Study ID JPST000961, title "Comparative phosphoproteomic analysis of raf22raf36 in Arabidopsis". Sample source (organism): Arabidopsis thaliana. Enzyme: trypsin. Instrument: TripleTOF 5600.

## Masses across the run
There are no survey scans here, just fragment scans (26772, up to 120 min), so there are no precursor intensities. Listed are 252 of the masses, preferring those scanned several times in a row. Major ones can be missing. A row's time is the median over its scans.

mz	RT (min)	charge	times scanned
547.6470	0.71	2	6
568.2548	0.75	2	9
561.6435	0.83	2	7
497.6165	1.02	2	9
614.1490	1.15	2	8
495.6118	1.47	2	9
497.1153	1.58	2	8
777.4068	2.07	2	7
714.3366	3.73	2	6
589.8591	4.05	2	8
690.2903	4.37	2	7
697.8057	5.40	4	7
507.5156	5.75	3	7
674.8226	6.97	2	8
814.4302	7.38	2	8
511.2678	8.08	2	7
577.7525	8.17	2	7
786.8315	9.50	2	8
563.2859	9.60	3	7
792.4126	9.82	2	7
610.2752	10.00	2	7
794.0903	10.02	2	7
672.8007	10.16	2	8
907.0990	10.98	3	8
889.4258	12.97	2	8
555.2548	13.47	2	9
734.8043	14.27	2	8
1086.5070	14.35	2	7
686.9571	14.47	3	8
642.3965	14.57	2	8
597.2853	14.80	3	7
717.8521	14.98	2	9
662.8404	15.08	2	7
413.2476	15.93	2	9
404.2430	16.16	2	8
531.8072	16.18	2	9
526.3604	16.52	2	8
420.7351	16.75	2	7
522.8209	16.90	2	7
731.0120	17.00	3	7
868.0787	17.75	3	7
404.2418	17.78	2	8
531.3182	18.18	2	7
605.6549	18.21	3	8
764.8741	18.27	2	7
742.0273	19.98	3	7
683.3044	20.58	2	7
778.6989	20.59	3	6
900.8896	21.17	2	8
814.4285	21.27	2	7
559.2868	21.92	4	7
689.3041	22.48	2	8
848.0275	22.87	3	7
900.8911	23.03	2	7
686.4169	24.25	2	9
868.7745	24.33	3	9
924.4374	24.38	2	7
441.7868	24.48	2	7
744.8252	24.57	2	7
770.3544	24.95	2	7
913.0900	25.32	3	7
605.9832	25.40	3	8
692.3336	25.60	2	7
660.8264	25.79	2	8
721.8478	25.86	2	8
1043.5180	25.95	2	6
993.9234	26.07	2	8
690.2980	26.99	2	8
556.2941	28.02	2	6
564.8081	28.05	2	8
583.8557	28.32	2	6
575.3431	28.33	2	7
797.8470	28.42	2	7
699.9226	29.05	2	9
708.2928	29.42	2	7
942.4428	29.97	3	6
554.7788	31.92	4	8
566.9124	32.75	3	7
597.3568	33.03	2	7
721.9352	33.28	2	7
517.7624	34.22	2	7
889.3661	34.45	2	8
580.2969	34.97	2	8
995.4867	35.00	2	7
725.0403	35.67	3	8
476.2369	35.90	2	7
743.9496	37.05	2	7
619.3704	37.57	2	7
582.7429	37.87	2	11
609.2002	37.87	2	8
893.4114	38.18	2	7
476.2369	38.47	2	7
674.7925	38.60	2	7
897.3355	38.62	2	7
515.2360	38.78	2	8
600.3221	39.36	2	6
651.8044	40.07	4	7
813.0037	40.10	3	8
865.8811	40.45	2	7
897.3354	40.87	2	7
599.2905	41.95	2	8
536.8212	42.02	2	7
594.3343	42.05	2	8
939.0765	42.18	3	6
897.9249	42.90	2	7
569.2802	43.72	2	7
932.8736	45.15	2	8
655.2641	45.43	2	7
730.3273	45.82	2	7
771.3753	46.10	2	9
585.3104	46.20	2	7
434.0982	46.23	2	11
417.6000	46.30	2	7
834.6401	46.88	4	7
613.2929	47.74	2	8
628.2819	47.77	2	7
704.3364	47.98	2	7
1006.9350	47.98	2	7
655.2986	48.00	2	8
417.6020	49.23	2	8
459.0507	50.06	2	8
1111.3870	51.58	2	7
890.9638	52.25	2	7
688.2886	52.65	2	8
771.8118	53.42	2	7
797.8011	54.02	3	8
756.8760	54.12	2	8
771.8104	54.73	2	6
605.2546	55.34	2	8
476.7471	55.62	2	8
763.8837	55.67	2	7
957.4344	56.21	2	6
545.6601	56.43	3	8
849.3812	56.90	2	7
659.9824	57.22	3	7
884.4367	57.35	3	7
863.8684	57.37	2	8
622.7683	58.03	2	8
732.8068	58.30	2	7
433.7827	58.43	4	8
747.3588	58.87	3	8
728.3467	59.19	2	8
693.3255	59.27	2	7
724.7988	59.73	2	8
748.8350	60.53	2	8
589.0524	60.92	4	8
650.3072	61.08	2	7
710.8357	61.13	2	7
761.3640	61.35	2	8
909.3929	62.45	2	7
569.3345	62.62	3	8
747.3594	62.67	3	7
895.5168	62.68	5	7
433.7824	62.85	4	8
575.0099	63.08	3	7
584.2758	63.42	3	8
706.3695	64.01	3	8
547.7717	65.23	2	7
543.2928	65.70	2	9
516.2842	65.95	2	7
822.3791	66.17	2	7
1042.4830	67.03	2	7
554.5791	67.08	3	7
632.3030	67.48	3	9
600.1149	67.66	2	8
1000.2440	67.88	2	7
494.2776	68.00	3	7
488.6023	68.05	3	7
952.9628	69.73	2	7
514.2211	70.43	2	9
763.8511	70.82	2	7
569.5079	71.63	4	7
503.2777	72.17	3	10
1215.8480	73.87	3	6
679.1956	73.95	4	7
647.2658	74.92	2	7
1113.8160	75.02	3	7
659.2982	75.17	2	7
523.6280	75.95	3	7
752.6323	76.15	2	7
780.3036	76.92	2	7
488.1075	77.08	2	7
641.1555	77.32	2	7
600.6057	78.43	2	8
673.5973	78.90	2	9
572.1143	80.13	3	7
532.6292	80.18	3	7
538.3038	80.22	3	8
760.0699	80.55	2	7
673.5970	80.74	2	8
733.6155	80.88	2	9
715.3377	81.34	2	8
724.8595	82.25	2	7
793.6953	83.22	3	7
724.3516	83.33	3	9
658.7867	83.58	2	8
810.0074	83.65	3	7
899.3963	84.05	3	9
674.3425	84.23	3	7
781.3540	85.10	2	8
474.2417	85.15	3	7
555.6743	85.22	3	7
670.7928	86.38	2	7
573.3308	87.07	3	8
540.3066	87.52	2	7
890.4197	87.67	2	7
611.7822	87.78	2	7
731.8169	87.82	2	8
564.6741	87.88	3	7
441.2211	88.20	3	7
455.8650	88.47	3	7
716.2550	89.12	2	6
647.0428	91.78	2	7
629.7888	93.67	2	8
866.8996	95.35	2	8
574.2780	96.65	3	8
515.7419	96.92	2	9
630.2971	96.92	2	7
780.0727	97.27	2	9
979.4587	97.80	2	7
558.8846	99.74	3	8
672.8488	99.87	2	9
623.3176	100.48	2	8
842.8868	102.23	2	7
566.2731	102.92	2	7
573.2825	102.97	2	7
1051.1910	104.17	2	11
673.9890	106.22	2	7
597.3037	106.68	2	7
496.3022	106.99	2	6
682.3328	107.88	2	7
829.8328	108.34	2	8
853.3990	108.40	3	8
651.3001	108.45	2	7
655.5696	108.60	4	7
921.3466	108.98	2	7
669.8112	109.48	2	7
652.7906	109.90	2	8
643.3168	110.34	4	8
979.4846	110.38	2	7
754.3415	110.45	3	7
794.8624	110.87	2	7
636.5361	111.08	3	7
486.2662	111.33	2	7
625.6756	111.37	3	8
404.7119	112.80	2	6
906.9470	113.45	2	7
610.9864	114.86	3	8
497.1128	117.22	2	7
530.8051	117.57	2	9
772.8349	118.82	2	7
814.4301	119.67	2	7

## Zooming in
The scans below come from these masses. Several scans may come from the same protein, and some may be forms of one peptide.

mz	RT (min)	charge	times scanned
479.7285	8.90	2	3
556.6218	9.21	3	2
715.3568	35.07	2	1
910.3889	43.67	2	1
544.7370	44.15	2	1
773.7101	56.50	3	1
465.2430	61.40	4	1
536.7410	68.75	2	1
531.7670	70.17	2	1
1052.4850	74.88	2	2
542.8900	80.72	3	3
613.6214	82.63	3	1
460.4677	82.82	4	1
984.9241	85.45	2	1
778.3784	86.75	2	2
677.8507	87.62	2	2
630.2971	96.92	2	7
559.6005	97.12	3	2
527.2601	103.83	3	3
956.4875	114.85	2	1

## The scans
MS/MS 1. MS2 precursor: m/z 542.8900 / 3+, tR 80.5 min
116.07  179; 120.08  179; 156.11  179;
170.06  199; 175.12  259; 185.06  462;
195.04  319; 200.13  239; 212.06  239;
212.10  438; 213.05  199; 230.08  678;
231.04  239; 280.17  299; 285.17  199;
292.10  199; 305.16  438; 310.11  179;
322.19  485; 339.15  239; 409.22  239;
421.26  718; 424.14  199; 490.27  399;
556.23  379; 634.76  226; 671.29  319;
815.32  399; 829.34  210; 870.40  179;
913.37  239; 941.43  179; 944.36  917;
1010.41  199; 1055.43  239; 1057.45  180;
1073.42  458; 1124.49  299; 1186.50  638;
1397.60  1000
Peak annotations: 175.12 is y1 +R, 322.19 is y2 +F, 421.26 is y3 +V, 829.34 is y4 +C[Glutathione], 944.36 is y5 +D, 1073.42 is y6 +E, 1186.50 is y7 +I, 1397.60 is y9 +PN, 230.08 is b2 +DN, 305.16 is y2-NH3, 213.05 is b2-NH3, 120.08 is imm(F)
Match: DNPNIEDC[Glutathione]VFR
Estimated confidence: 90%
Alternative assignments: none in contention
Protein: Peptidyl-prolyl cis-trans isomerase CYP38, chloroplastic (CYP38, Q9SSA5)

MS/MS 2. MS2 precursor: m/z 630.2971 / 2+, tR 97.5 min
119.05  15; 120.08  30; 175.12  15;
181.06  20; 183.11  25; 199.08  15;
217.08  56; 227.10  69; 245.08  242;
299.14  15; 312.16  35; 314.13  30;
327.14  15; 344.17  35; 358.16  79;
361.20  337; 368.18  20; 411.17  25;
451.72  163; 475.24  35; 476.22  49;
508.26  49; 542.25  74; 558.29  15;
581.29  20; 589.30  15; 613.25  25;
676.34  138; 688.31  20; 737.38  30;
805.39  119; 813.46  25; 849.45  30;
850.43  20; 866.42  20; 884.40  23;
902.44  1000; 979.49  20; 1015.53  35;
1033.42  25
Peak annotations: 175.12 is y1 +R, 361.20 is y2 +W, 476.22 is y3 +D, 589.30 is y4 +I, 676.34 is y5 +S, 805.39 is y6 +E, 902.44 is y7 +P, 451.72 is y7²⁺, 1015.53 is y8 +L, 508.26 is y8²⁺, 245.08 is b2 +DE, 358.16 is b3 +L, 344.17 is y2-NH3, 217.08 is a2, 314.13 is int. PES
Match: DELPESIDWR
Estimated confidence: 99%
Alternative assignments: none in contention
Protein: Cysteine proteinase RD21A (RD21A, P43297)

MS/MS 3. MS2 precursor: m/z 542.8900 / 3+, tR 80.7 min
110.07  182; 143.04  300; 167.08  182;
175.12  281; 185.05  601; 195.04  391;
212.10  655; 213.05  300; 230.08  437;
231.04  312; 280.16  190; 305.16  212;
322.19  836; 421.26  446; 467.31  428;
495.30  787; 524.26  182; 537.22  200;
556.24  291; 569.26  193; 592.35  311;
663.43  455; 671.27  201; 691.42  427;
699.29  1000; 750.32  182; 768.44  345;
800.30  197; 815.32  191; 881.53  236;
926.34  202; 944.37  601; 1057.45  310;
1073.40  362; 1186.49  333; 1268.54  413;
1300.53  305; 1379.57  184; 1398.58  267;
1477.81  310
The same precursor as scan 1 and at about the same time. The peaks in common include that scan's b2, y1, y2, y3, y5, y6 and y7.
Peak annotations: 175.12 is y1 +R, 322.19 is y2 +F, 421.26 is y3 +V, 944.37 is y5 +DC[Glutathione], 1073.40 is y6 +E, 1186.49 is y7 +I, 1300.53 is y8 +N, 699.29 is y9²⁺ +P, 230.08 is b2 +DN, 305.16 is y2-NH3, 926.34 is y5-H2O, 1379.57 is y9-H2O, 213.05 is b2-NH3, 537.22 is parent-NH3³⁺, 212.10 is int. NP, 569.26 is int. PNIED
Match: DNPNIEDC[Glutathione]VFR
Estimated confidence: 65%
Alternative assignments: none in contention
Protein: Peptidyl-prolyl cis-trans isomerase CYP38, chloroplastic (CYP38, Q9SSA5), if the peptide is right

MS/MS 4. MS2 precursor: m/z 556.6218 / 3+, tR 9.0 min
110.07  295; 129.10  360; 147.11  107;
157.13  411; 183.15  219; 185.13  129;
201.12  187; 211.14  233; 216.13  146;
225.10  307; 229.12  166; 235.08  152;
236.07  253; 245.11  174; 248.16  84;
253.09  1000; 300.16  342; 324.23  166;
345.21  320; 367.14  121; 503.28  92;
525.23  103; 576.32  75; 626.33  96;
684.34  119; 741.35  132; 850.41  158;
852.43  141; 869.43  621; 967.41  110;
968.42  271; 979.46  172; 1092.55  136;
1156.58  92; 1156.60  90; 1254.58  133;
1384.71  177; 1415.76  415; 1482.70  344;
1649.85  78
Peak annotations: 147.11 is y1 +K, 626.33 is y5, 850.41 is y7 +SH, 979.46 is y8 +E, 1092.55 is y9 +L, 1415.76 is y12 +PLL, 253.09 is b2 +DH, 576.32 is b5 +PLL, 129.10 is y1-H2O, 235.08 is b2-H2O, 1254.58 is b11-NH3, 225.10 is a2, 324.23 is int. PLL, 367.14 is int. HDN, 110.07 is imm(H)
Match: DHPLLLESHDNHLK
Estimated confidence: 90%
Alternative assignments: none in contention
Protein: Cytidine deaminase 1 (CDA1, O65896)

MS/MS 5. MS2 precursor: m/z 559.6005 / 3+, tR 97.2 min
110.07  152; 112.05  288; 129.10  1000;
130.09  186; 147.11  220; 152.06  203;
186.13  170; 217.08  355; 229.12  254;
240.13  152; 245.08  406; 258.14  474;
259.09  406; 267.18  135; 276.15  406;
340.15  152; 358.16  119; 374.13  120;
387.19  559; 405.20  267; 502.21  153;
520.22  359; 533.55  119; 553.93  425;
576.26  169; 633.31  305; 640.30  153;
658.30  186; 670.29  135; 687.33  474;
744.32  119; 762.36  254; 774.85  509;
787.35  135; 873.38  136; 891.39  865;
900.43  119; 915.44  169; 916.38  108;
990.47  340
Peak annotations: 147.11 is y1 +K, 276.15 is y2 +E, 405.20 is y3 +E, 520.22 is y4 +D, 633.31 is y5 +I, 762.36 is y6 +E, 891.39 is y7 +E, 990.47 is y8 +V, 774.85 is y13²⁺, 502.21 is b4, 687.33 is b6 +GK, 915.44 is b8 +VE, 129.10 is y1-H2O, 130.09 is y1-NH3, 258.14 is y2-H2O, 387.19 is y3-H2O, 873.38 is y7-H2O, 670.29 is b6-NH3, 553.93 is parent-NH3³⁺, 186.13 is int. GK, 229.12 is int. VE, 245.08 is int. DE, 340.15 is int. VEE-H2O, 358.16 is int. VEE
Match: KDEEGKVEEIDEEK
Estimated confidence: 99%
Alternative assignments: none in contention
Protein: Heat shock protein 90-4 (HSP90-4, O03986)

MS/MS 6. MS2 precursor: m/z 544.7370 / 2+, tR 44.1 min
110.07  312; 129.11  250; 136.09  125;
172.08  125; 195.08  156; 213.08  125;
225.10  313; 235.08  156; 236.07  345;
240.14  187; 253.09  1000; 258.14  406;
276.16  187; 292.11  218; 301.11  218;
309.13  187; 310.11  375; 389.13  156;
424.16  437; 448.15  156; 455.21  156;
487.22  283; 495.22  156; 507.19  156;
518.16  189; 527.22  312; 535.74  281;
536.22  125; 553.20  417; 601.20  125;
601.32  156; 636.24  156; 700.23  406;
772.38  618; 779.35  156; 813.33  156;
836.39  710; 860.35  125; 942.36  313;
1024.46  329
Peak annotations: 276.16 is y2 +EK, 779.35 is y6, 836.39 is y7 +G, 487.22 is y8²⁺ +H, 253.09 is b2 +DH, 310.11 is b3 +G, 424.16 is b4 +N, 553.20 is b5 +E, 700.23 is b6 +M[Oxidation], 813.33 is b7 +I, 942.36 is b8 +E, 258.14 is y2-H2O, 601.32 is y5-CH4SO, 772.38 is y7-CH4SO, 235.08 is b2-H2O, 292.11 is b3-H2O, 636.24 is b6-CH4SO, 225.10 is a2, 535.74 is parent-H2O²⁺, 536.22 is parent-NH3²⁺, 309.13 is int. HGN, 110.07 is imm(H)
Match: DHGNEM[Oxidation]IEK
Estimated confidence: 99%
Alternative assignments: none in contention
Protein: Peptidyl-prolyl cis-trans isomerase CYP38, chloroplastic (CYP38, Q9SSA5)

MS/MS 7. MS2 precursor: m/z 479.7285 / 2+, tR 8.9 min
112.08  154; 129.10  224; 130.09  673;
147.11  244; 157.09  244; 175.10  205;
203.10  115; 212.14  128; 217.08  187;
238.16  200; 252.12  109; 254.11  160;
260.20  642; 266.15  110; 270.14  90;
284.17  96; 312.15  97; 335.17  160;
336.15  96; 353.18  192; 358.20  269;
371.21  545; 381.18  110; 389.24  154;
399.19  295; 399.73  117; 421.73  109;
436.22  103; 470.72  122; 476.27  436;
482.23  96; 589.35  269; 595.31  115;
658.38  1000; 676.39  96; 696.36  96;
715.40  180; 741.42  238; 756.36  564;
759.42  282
Peak annotations: 147.11 is y1 +K, 260.20 is y2 +I, 389.24 is y3 +E, 476.27 is y4 +S, 589.35 is y5 +L, 756.36 is y6 +S[Phospho], 203.10 is b2 +TT, 129.10 is y1-H2O, 130.09 is y1-NH3, 658.38 is y6-H3PO4, 759.42 is y7-H3PO4, 175.10 is a2, 470.72 is parent-H2O²⁺, 217.08 is int. SE
Match: TTS[Phospho]LSEIK
Estimated confidence: 98%
Alternative assignments: none in contention
Protein: FCS-Like Zinc finger 6 (FLZ6, Q9SGZ8) (or a close relative)

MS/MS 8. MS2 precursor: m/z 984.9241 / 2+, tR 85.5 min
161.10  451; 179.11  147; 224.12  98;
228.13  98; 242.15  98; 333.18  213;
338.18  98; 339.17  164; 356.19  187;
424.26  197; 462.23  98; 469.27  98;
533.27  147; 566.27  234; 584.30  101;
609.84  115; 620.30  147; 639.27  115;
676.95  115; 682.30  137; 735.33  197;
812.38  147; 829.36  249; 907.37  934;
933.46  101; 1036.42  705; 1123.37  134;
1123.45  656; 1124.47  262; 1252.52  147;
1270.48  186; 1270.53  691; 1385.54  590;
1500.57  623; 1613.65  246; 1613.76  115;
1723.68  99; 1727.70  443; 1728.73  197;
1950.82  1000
Peak annotations: 333.18 is y3 +SAR, 462.23 is y4 +E, 533.27 is y5 +A, 620.30 is y6 +S, 735.33 is y7 +D, 907.37 is y9 +GD, 1036.42 is y10 +E, 1123.45 is y11 +S, 1270.53 is y12 +F, 1385.54 is y13 +D, 1500.57 is y14 +D, 1613.65 is y15 +L, 1727.70 is y16 +N, 242.15 is b2 +QL, 356.19 is b3 +N, 469.27 is b4 +L, 584.30 is b5 +D, 1723.68 is b16, 1252.52 is y12-H2O, 338.18 is b3-H2O, 339.17 is b3-NH3, 682.30 is b6-NH3, 829.36 is b7-NH3
Match: QLNLDDFSEGDDSAESAR
Estimated confidence: 99%
Alternative assignments: none in contention
Protein: TSA1-like protein (NAI2, Q9LSB4)

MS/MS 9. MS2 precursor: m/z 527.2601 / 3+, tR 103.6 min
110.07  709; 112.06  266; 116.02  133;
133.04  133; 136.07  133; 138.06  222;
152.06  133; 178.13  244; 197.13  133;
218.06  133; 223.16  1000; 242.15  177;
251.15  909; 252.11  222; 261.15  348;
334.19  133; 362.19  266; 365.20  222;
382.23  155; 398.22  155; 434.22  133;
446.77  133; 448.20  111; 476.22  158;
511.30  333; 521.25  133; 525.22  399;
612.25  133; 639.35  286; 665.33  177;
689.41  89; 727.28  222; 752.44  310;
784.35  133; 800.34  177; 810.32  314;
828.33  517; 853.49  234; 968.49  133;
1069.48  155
Peak annotations: 261.15 is y2 +NK, 398.22 is y3 +H, 511.30 is y4 +L, 639.35 is y5 +Q, 752.44 is y6 +L, 853.49 is y7 +T, 665.33 is y12²⁺, 251.15 is b2 +HI, 365.20 is b4 +GG, 525.22 is b5 +C[Carbamidomethyl], 612.25 is b6 +S, 727.28 is b7 +D, 828.33 is b8 +T, 1069.48 is b10 +LQ, 810.32 is b8-H2O, 223.16 is a2, 800.34 is a8, 521.25 is parent-H2O³⁺, 218.06 is int. GC[Carbamidomethyl], 252.11 is int. HN, 110.07 is imm(H)
Match: HIGGC[Carbamidomethyl]SDTLQLHNK
Estimated confidence: 99%
Alternative assignments: none in contention
Protein: Monothiol glutaredoxin-S12, chloroplastic (GRXS12, Q8LBS4)

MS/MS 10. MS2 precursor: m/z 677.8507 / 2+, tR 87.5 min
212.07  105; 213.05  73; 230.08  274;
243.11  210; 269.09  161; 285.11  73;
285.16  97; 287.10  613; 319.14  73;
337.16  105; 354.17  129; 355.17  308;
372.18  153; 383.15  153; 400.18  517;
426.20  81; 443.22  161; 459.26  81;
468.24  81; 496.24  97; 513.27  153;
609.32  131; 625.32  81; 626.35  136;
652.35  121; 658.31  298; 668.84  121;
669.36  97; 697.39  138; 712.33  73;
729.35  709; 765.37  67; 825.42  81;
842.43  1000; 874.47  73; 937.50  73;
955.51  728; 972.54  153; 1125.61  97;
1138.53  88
Peak annotations: 658.31 is y5, 729.35 is y6 +A, 842.43 is y7 +L, 513.27 is b5, 626.35 is b6 +L, 697.39 is b7 +A, 712.33 is y6-NH3, 825.42 is y7-NH3, 496.24 is b5-NH3, 609.32 is b6-NH3, 668.84 is parent-H2O²⁺
Match: DQAVVLATTKT[Phospho]K
Estimated confidence: 45%
Alternative assignments: DQAVVLATT[Phospho]KTK [35%]; DQAVVLAT[Phospho]TKTK [10%]
Protein: Large ribosomal subunit protein eL28z (RPL28A, O82204)

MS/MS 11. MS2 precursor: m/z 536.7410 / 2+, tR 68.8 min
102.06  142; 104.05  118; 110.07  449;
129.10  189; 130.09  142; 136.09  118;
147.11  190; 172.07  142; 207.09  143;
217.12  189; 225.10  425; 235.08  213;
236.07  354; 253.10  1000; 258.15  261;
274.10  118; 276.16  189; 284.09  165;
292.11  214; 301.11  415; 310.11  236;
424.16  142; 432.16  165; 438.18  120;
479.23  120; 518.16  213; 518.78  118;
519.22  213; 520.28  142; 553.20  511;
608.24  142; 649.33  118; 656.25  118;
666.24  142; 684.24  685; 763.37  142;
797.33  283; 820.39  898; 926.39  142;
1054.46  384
Against scan 6, this peptide measures about 15.99 Da lighter. Shared peaks include that scan's b2, b3, b4, b5 and y2. Shifted by that mass: that scan's b6 to 684.24, b7 to 797.33, b8 to 926.39, y6 to 763.37, y7 to 820.39.
Peak annotations: 147.11 is y1 +K, 276.16 is y2 +E, 520.28 is y4 +MI, 649.33 is y5 +E, 763.37 is y6 +N, 820.39 is y7 +G, 479.23 is y8²⁺ +H, 253.10 is b2 +DH, 310.11 is b3 +G, 424.16 is b4 +N, 553.20 is b5 +E, 684.24 is b6 +M, 797.33 is b7 +I, 926.39 is b8 +E, 129.10 is y1-H2O, 258.15 is y2-H2O, 235.08 is b2-H2O, 292.11 is b3-H2O, 666.24 is b6-H2O, 225.10 is a2, 656.25 is a6, 172.07 is int. GN, 301.11 is int. GNE, 432.16 is int. GNEM, 438.18 is int. HGNE, 104.05 is imm(M), 110.07 is imm(H)
Match: DHGNEMIEK
Estimated confidence: 99%
Alternative assignments: none in contention
Protein: Peptidyl-prolyl cis-trans isomerase CYP38, chloroplastic (CYP38, Q9SSA5)

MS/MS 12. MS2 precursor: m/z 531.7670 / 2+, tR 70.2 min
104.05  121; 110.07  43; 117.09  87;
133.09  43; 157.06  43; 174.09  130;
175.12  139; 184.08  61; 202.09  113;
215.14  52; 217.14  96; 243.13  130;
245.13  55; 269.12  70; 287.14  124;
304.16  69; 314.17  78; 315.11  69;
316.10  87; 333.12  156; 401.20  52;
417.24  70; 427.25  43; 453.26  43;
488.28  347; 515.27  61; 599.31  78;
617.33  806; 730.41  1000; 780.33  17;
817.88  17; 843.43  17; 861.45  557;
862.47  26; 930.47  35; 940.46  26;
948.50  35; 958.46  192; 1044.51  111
Peak annotations: 175.12 is y1 +R, 304.16 is y2 +E, 417.24 is y3 +I, 488.28 is y4 +A, 617.33 is y5 +E, 730.41 is y6 +L, 861.45 is y7 +M, 948.50 is y8 +S, 202.09 is b2 +NS, 333.12 is b3 +M, 287.14 is y2-NH3, 599.31 is y5-H2O, 843.43 is y7-H2O, 930.47 is y8-H2O, 184.08 is b2-H2O, 315.11 is b3-H2O, 316.10 is b3-NH3, 174.09 is a2, 215.14 is int. LE-CO, 217.14 is int. ML-CO, 243.13 is int. LE, 245.13 is int. ML, 427.25 is int. LEAI, 104.05 is imm(M)
Match: NSMLEAIER
Estimated confidence: 99%
Alternative assignments: none in contention
Protein: TSA1-like protein (NAI2, Q9LSB4)

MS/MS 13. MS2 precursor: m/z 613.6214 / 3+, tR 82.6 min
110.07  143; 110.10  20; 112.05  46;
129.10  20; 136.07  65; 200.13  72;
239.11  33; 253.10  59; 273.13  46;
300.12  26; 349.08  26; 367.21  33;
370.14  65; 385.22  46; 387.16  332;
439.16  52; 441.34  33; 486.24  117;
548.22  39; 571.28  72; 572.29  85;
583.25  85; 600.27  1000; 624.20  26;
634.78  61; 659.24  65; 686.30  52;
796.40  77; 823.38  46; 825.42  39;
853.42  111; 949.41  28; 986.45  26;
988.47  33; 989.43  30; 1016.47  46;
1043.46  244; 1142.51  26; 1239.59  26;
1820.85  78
Peak annotations: 385.22 is y3 +HTK, 571.28 is y5 +GE, 686.30 is y6 +D, 823.38 is y7 +H, 1043.46 is y9 +GY, 1142.51 is y10 +V, 1239.59 is y11 +P, 387.16 is b3 +RDD, 486.24 is b4 +V, 600.27 is b5 +N, 796.40 is b7 +PV, 853.42 is b8 +G, 1016.47 is b9 +Y, 634.78 is b11²⁺ +HD, 129.10 is y1-H2O, 367.21 is y3-H2O, 370.14 is b3-NH3, 583.25 is b5-NH3, 825.42 is a8, 239.11 is int. HT, 110.07 is imm(H)
Match: RDDVNPVGYHDGEHTK
Estimated confidence: 99%
Alternative assignments: none in contention
Protein: 2-oxoglutarate (2OG) and Fe(II)-dependent oxygenase superfamily protein (2-OXOGLUTARATE, Q9LJ65)

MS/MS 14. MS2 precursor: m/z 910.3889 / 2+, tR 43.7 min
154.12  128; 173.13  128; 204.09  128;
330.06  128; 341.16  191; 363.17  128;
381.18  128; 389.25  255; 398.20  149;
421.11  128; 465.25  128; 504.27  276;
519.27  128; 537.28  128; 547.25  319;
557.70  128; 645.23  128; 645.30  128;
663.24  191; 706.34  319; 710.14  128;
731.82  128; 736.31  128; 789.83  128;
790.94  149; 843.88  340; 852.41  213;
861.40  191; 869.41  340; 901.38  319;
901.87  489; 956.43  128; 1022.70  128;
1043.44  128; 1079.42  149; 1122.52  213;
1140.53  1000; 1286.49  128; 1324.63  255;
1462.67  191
Peak annotations: 389.25 is y3 +TLR, 504.27 is y4 +D, 706.34 is y6 +SD, 869.41 is y7 +Y, 956.43 is y8 +S, 1140.53 is y10 +PS, 1324.63 is y12 +PS, 789.83 is y14²⁺ +SS[Phospho], 1122.52 is y10-H2O, 398.20 is b4-H3PO4, 663.24 is b6-NH3, 861.40 is parent-H3PO4²⁺, 901.38 is parent-H2O²⁺, 901.87 is parent-NH3²⁺
Match: QISS[Phospho]PSPSSYSDDTLR
Estimated confidence: 90%
Alternative assignments: QIS[Phospho]SPSPSSYSDDTLR [5%]
Protein: DGCR14-like protein (F17A17.13, Q9S7V6)

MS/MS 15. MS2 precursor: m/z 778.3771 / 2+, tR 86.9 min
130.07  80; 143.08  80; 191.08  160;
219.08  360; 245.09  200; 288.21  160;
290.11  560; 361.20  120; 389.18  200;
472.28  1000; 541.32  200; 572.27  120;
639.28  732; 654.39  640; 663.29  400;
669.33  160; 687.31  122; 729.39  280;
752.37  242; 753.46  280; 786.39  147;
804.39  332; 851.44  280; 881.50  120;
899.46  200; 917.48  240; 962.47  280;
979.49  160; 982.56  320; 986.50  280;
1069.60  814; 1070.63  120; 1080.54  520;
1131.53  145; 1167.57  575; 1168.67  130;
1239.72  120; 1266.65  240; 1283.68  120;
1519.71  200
Peak annotations: 288.21 is y2 +LR, 472.28 is y4 +PS, 639.28 is y5 +S[Phospho], 752.37 is y6 +L, 851.44 is y7 +V, 979.49 is y8 +Q, 1080.54 is y9 +T, 1167.57 is y10 +S, 1266.65 is y11 +V, 669.33 is y12²⁺ +A, 219.08 is b2 +SM, 290.11 is b3 +A, 804.39 is b8, 917.48 is b9 +L, 541.32 is y5-H3PO4, 654.39 is y6-H3PO4, 753.46 is y7-H3PO4, 881.50 is y8-H3PO4, 962.47 is y8-NH3, 982.56 is y9-H3PO4, 1069.60 is y10-H3PO4, 1168.67 is y11-H3PO4, 1239.72 is y12-H3PO4, 687.31 is b7-H2O, 786.39 is b8-H2O, 899.46 is b9-H2O, 986.50 is b10-H3PO4, 1283.68 is b13-H3PO4, 191.08 is a2, 729.39 is parent-H3PO4²⁺
Match: SMAVSTQVLS[Phospho]PSLR
Estimated confidence: 95%
Alternative assignments: none in contention
Protein: Kinesin-like protein KIN-14A (KIN14A, Q9LX99)

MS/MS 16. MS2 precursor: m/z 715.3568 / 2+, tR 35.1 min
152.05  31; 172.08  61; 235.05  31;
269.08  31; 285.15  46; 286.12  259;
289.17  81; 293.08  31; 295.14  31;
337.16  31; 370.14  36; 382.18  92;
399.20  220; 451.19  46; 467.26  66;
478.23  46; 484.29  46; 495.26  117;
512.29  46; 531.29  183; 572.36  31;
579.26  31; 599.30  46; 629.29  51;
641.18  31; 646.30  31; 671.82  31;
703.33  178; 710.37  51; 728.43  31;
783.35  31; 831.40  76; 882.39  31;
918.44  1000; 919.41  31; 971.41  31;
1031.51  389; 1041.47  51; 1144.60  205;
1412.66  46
Peak annotations: 531.29 is y5, 646.30 is y6 +D, 703.33 is y7 +G, 831.40 is y8 +Q, 918.44 is y9 +S, 1031.51 is y10 +I, 1144.60 is y11 +L, 286.12 is b3 +NGN, 399.20 is b4 +L, 629.29 is y6-NH3, 382.18 is b4-NH3, 495.26 is b5-NH3, 882.39 is b9-NH3, 285.15 is int. GNL
Match: NGNLISQGDIEGGR
Estimated confidence: 99%
Alternative assignments: none in contention
Protein: Puromycin-sensitive aminopeptidase (MPA1, Q8H0S9)

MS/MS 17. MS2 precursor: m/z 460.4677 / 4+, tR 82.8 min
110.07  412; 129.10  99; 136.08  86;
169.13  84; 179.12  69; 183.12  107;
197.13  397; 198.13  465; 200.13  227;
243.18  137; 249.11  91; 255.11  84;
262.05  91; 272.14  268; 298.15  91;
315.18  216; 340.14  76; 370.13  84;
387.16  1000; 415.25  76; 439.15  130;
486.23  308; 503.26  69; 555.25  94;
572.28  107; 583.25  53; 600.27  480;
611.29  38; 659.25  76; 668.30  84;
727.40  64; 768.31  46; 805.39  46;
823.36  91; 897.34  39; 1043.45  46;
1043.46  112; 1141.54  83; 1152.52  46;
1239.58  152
Same neutral mass as scan 13, in a different charge state and at about the same time. Recurring here: that scan's b3, b4, b5, y7, y9 and y11.
Peak annotations: 823.36 is y7, 1043.46 is y9 +GY, 1239.58 is y11 +PV, 272.14 is b2 +RD, 387.16 is b3 +D, 486.23 is b4 +V, 600.27 is b5 +N, 129.10 is y1-H2O, 668.30 is y6-H2O, 611.29 is y11-H2O²⁺, 255.11 is b2-NH3, 370.13 is b3-NH3, 583.25 is b5-NH3, 572.28 is a5, 169.13 is int. PV-CO, 197.13 is int. PV, 110.07 is imm(H), 136.08 is imm(Y)
Match: RDDVNPVGYHDGEHTK
Estimated confidence: 90%
Alternative assignments: none in contention
Protein: 2-oxoglutarate (2OG) and Fe(II)-dependent oxygenase superfamily protein (2-OXOGLUTARATE, Q9LJ65)

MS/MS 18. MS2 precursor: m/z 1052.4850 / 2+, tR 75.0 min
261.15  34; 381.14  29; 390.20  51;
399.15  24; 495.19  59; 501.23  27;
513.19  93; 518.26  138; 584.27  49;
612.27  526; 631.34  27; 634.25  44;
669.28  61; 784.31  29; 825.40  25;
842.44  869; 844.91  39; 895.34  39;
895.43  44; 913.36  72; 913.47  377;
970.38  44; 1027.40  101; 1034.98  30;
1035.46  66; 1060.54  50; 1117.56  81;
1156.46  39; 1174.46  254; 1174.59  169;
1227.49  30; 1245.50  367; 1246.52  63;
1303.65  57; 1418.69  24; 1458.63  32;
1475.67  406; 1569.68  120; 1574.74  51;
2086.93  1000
Peak annotations: 261.15 is y2 +NK, 390.20 is y3 +E, 518.26 is y4 +Q, 631.34 is y5 +I, 842.44 is y7 +PN, 913.47 is y8 +A, 1060.54 is y9 +F, 1117.56 is y10 +G, 1174.59 is y11 +G, 1303.65 is y12 +E, 1475.67 is y14 +GD, 1574.74 is y15 +V, 844.91 is y16²⁺ +N, 895.43 is y17²⁺ +T, 501.23 is y4-NH3, 825.40 is y7-NH3, 1458.63 is y14-NH3, 399.15 is b4-NH3, 513.19 is b5-NH3, 612.27 is b6-NH3, 669.28 is b7-NH3, 784.31 is b8-NH3, 913.36 is b9-NH3, 970.38 is b10-NH3, 1027.40 is b11-NH3, 1174.46 is b12-NH3, 1245.50 is b13-NH3, 1569.68 is b16-NH3
Match: QDATNVGDEGGFAPNIQENK
Estimated confidence: 99%
Alternative assignments: none in contention
Protein: Bifunctional enolase 2/transcriptional activator (ENO2, P25696)

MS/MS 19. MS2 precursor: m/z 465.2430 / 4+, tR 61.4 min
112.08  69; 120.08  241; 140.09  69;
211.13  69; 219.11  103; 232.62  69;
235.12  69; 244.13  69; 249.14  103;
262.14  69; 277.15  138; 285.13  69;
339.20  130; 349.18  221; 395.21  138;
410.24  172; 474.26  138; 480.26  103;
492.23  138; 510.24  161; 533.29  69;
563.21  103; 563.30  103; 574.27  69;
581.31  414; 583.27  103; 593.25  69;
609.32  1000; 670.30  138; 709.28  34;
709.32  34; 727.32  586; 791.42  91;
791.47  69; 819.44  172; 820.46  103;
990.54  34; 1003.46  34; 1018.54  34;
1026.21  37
Peak annotations: 262.14 is y2 +DK, 349.18 is y3 +S, 583.27 is y5 +SF, 670.30 is y6 +S, 727.32 is y7 +G, 510.24 is b4, 609.32 is b5 +V, 819.44 is b7 +PL, 474.26 is b8²⁺ +Q, 1018.54 is b9 +A, 244.13 is y2-H2O, 709.32 is y7-H2O, 277.15 is b2-NH3, 492.23 is b4-H2O, 395.21 is a3, 581.31 is a5, 339.20 is int. PLQ, 120.08 is imm(F)
Match: RHESVPLQAIGSSFSDK
Estimated confidence: 99%
Alternative assignments: none in contention
Protein: Plastidial pyruvate kinase 1, chloroplastic (PKP1, Q9LIK0)

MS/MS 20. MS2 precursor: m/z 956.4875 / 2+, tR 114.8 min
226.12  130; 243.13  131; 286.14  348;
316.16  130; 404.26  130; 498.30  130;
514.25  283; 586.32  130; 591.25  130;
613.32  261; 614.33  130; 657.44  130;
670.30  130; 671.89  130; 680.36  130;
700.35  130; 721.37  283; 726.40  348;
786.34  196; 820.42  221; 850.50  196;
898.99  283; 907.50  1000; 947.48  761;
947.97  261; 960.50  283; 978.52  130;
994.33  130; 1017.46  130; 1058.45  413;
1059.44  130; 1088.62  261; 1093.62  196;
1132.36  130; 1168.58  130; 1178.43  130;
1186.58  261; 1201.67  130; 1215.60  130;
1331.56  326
Peak annotations: 404.26 is y4, 721.37 is y7 +STE, 1186.58 is y11, 898.99 is y17²⁺, 286.14 is b3 +DLG, 514.25 is b5 +LD, 613.32 is b6 +V, 726.40 is b7 +I, 960.50 is y10-H3PO4, 1088.62 is y11-H3PO4, 1168.58 is y11-H2O, 1201.67 is y12-H3PO4, 1093.62 is b11-H3PO4, 907.50 is parent-H3PO4²⁺, 947.48 is parent-H2O²⁺, 947.97 is parent-NH3²⁺
Match: DLGLDVIKGT[Phospho]VSTEGSIK
Estimated confidence: 70%
Alternative assignments: DLGLDVIKGTVS[Phospho]TEGSIK [10%]; DLGLDVIKGTVST[Phospho]EGSIK [5%]
Protein: ACT domain-containing protein ACR12 (ACR12, Q9LZ23)

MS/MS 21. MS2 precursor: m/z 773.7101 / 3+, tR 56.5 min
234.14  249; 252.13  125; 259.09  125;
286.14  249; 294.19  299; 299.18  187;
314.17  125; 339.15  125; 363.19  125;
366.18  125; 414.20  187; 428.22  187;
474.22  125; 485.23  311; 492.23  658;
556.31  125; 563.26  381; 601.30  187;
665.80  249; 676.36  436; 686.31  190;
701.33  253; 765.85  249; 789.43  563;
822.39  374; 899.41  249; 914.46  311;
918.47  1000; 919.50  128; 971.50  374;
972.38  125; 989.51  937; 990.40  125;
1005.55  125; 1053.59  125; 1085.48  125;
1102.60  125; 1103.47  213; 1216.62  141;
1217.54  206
Peak annotations: 234.14 is y2 +SK, 363.19 is y3 +E, 492.23 is y4 +E, 563.26 is y5 +A, 676.36 is y6 +L, 789.43 is y7 +I, 918.47 is y8 +E, 989.51 is y9 +A, 1102.60 is y10 +I, 286.14 is b3 +DGL, 414.20 is b4 +Q, 485.23 is b5 +A, 990.40 is b10, 1103.47 is b11 +I, 1217.54 is b12 +N, 474.22 is y4-H2O, 971.50 is y9-H2O, 972.38 is b10-H2O, 1085.48 is b11-H2O, 259.09 is int. EE
Match: DGLQADTDSSINIAEILAEESK
Estimated confidence: 99%
Alternative assignments: none in contention
Protein: TSA1-like protein (NAI2, Q9LSB4)

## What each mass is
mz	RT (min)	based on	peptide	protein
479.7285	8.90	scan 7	TTS[Phospho]LSEIK	FLZ6 (or a close relative)
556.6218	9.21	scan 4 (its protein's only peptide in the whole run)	DHPLLLESHDNHLK	CDA1 (rests on one peptide)
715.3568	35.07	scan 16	NGNLISQGDIEGGR	MPA1
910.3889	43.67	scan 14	QISS[Phospho]PSPSSYSDDTLR (site uncertain)	F17A17.13
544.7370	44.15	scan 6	DHGNEM[Oxidation]IEK	CYP38
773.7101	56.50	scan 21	DGLQADTDSSINIAEILAEESK	NAI2
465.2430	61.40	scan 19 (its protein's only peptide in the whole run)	RHESVPLQAIGSSFSDK	PKP1 (rests on one peptide)
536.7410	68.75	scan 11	DHGNEMIEK	CYP38
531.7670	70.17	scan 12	NSMLEAIER	NAI2
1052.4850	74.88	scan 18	QDATNVGDEGGFAPNIQENK	ENO2
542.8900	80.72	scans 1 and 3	DNPNIEDC[Glutathione]VFR	CYP38
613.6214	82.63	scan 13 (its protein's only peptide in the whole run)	RDDVNPVGYHDGEHTK	2-OXOGLUTARATE (rests on one peptide)
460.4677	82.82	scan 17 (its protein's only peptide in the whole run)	RDDVNPVGYHDGEHTK	2-OXOGLUTARATE (rests on one peptide)
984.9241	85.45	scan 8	QLNLDDFSEGDDSAESAR	NAI2
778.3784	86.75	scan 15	SMAVSTQVLS[Phospho]PSLR	KIN14A
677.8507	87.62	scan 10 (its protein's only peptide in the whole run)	DQAVVLATTKT[Phospho]K (site uncertain)	RPL28A (rests on one peptide)
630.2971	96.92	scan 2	DELPESIDWR	RD21A
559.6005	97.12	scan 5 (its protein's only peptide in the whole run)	KDEEGKVEEIDEEK	HSP90-4 (rests on one peptide)
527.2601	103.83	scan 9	HIGGC[Carbamidomethyl]SDTLQLHNK	GRXS12
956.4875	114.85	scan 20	DLGLDVIKGT[Phospho]VSTEGSIK (site uncertain)	ACR12

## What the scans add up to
- Scans 1, 6 and 11: 2 peptides of Peptidyl-prolyl cis-trans isomerase CYP38, chloroplastic (CYP38, Q9SSA5). These scans cover residues 171-179 and 249-259 of its 437 residues. Scan 3 may belong here too.
- Scans 8, 12 and 21: 3 peptides of TSA1-like protein (NAI2, Q9LSB4). These scans cover residues 360-377, 379-387 and 514-535 of its 772 residues.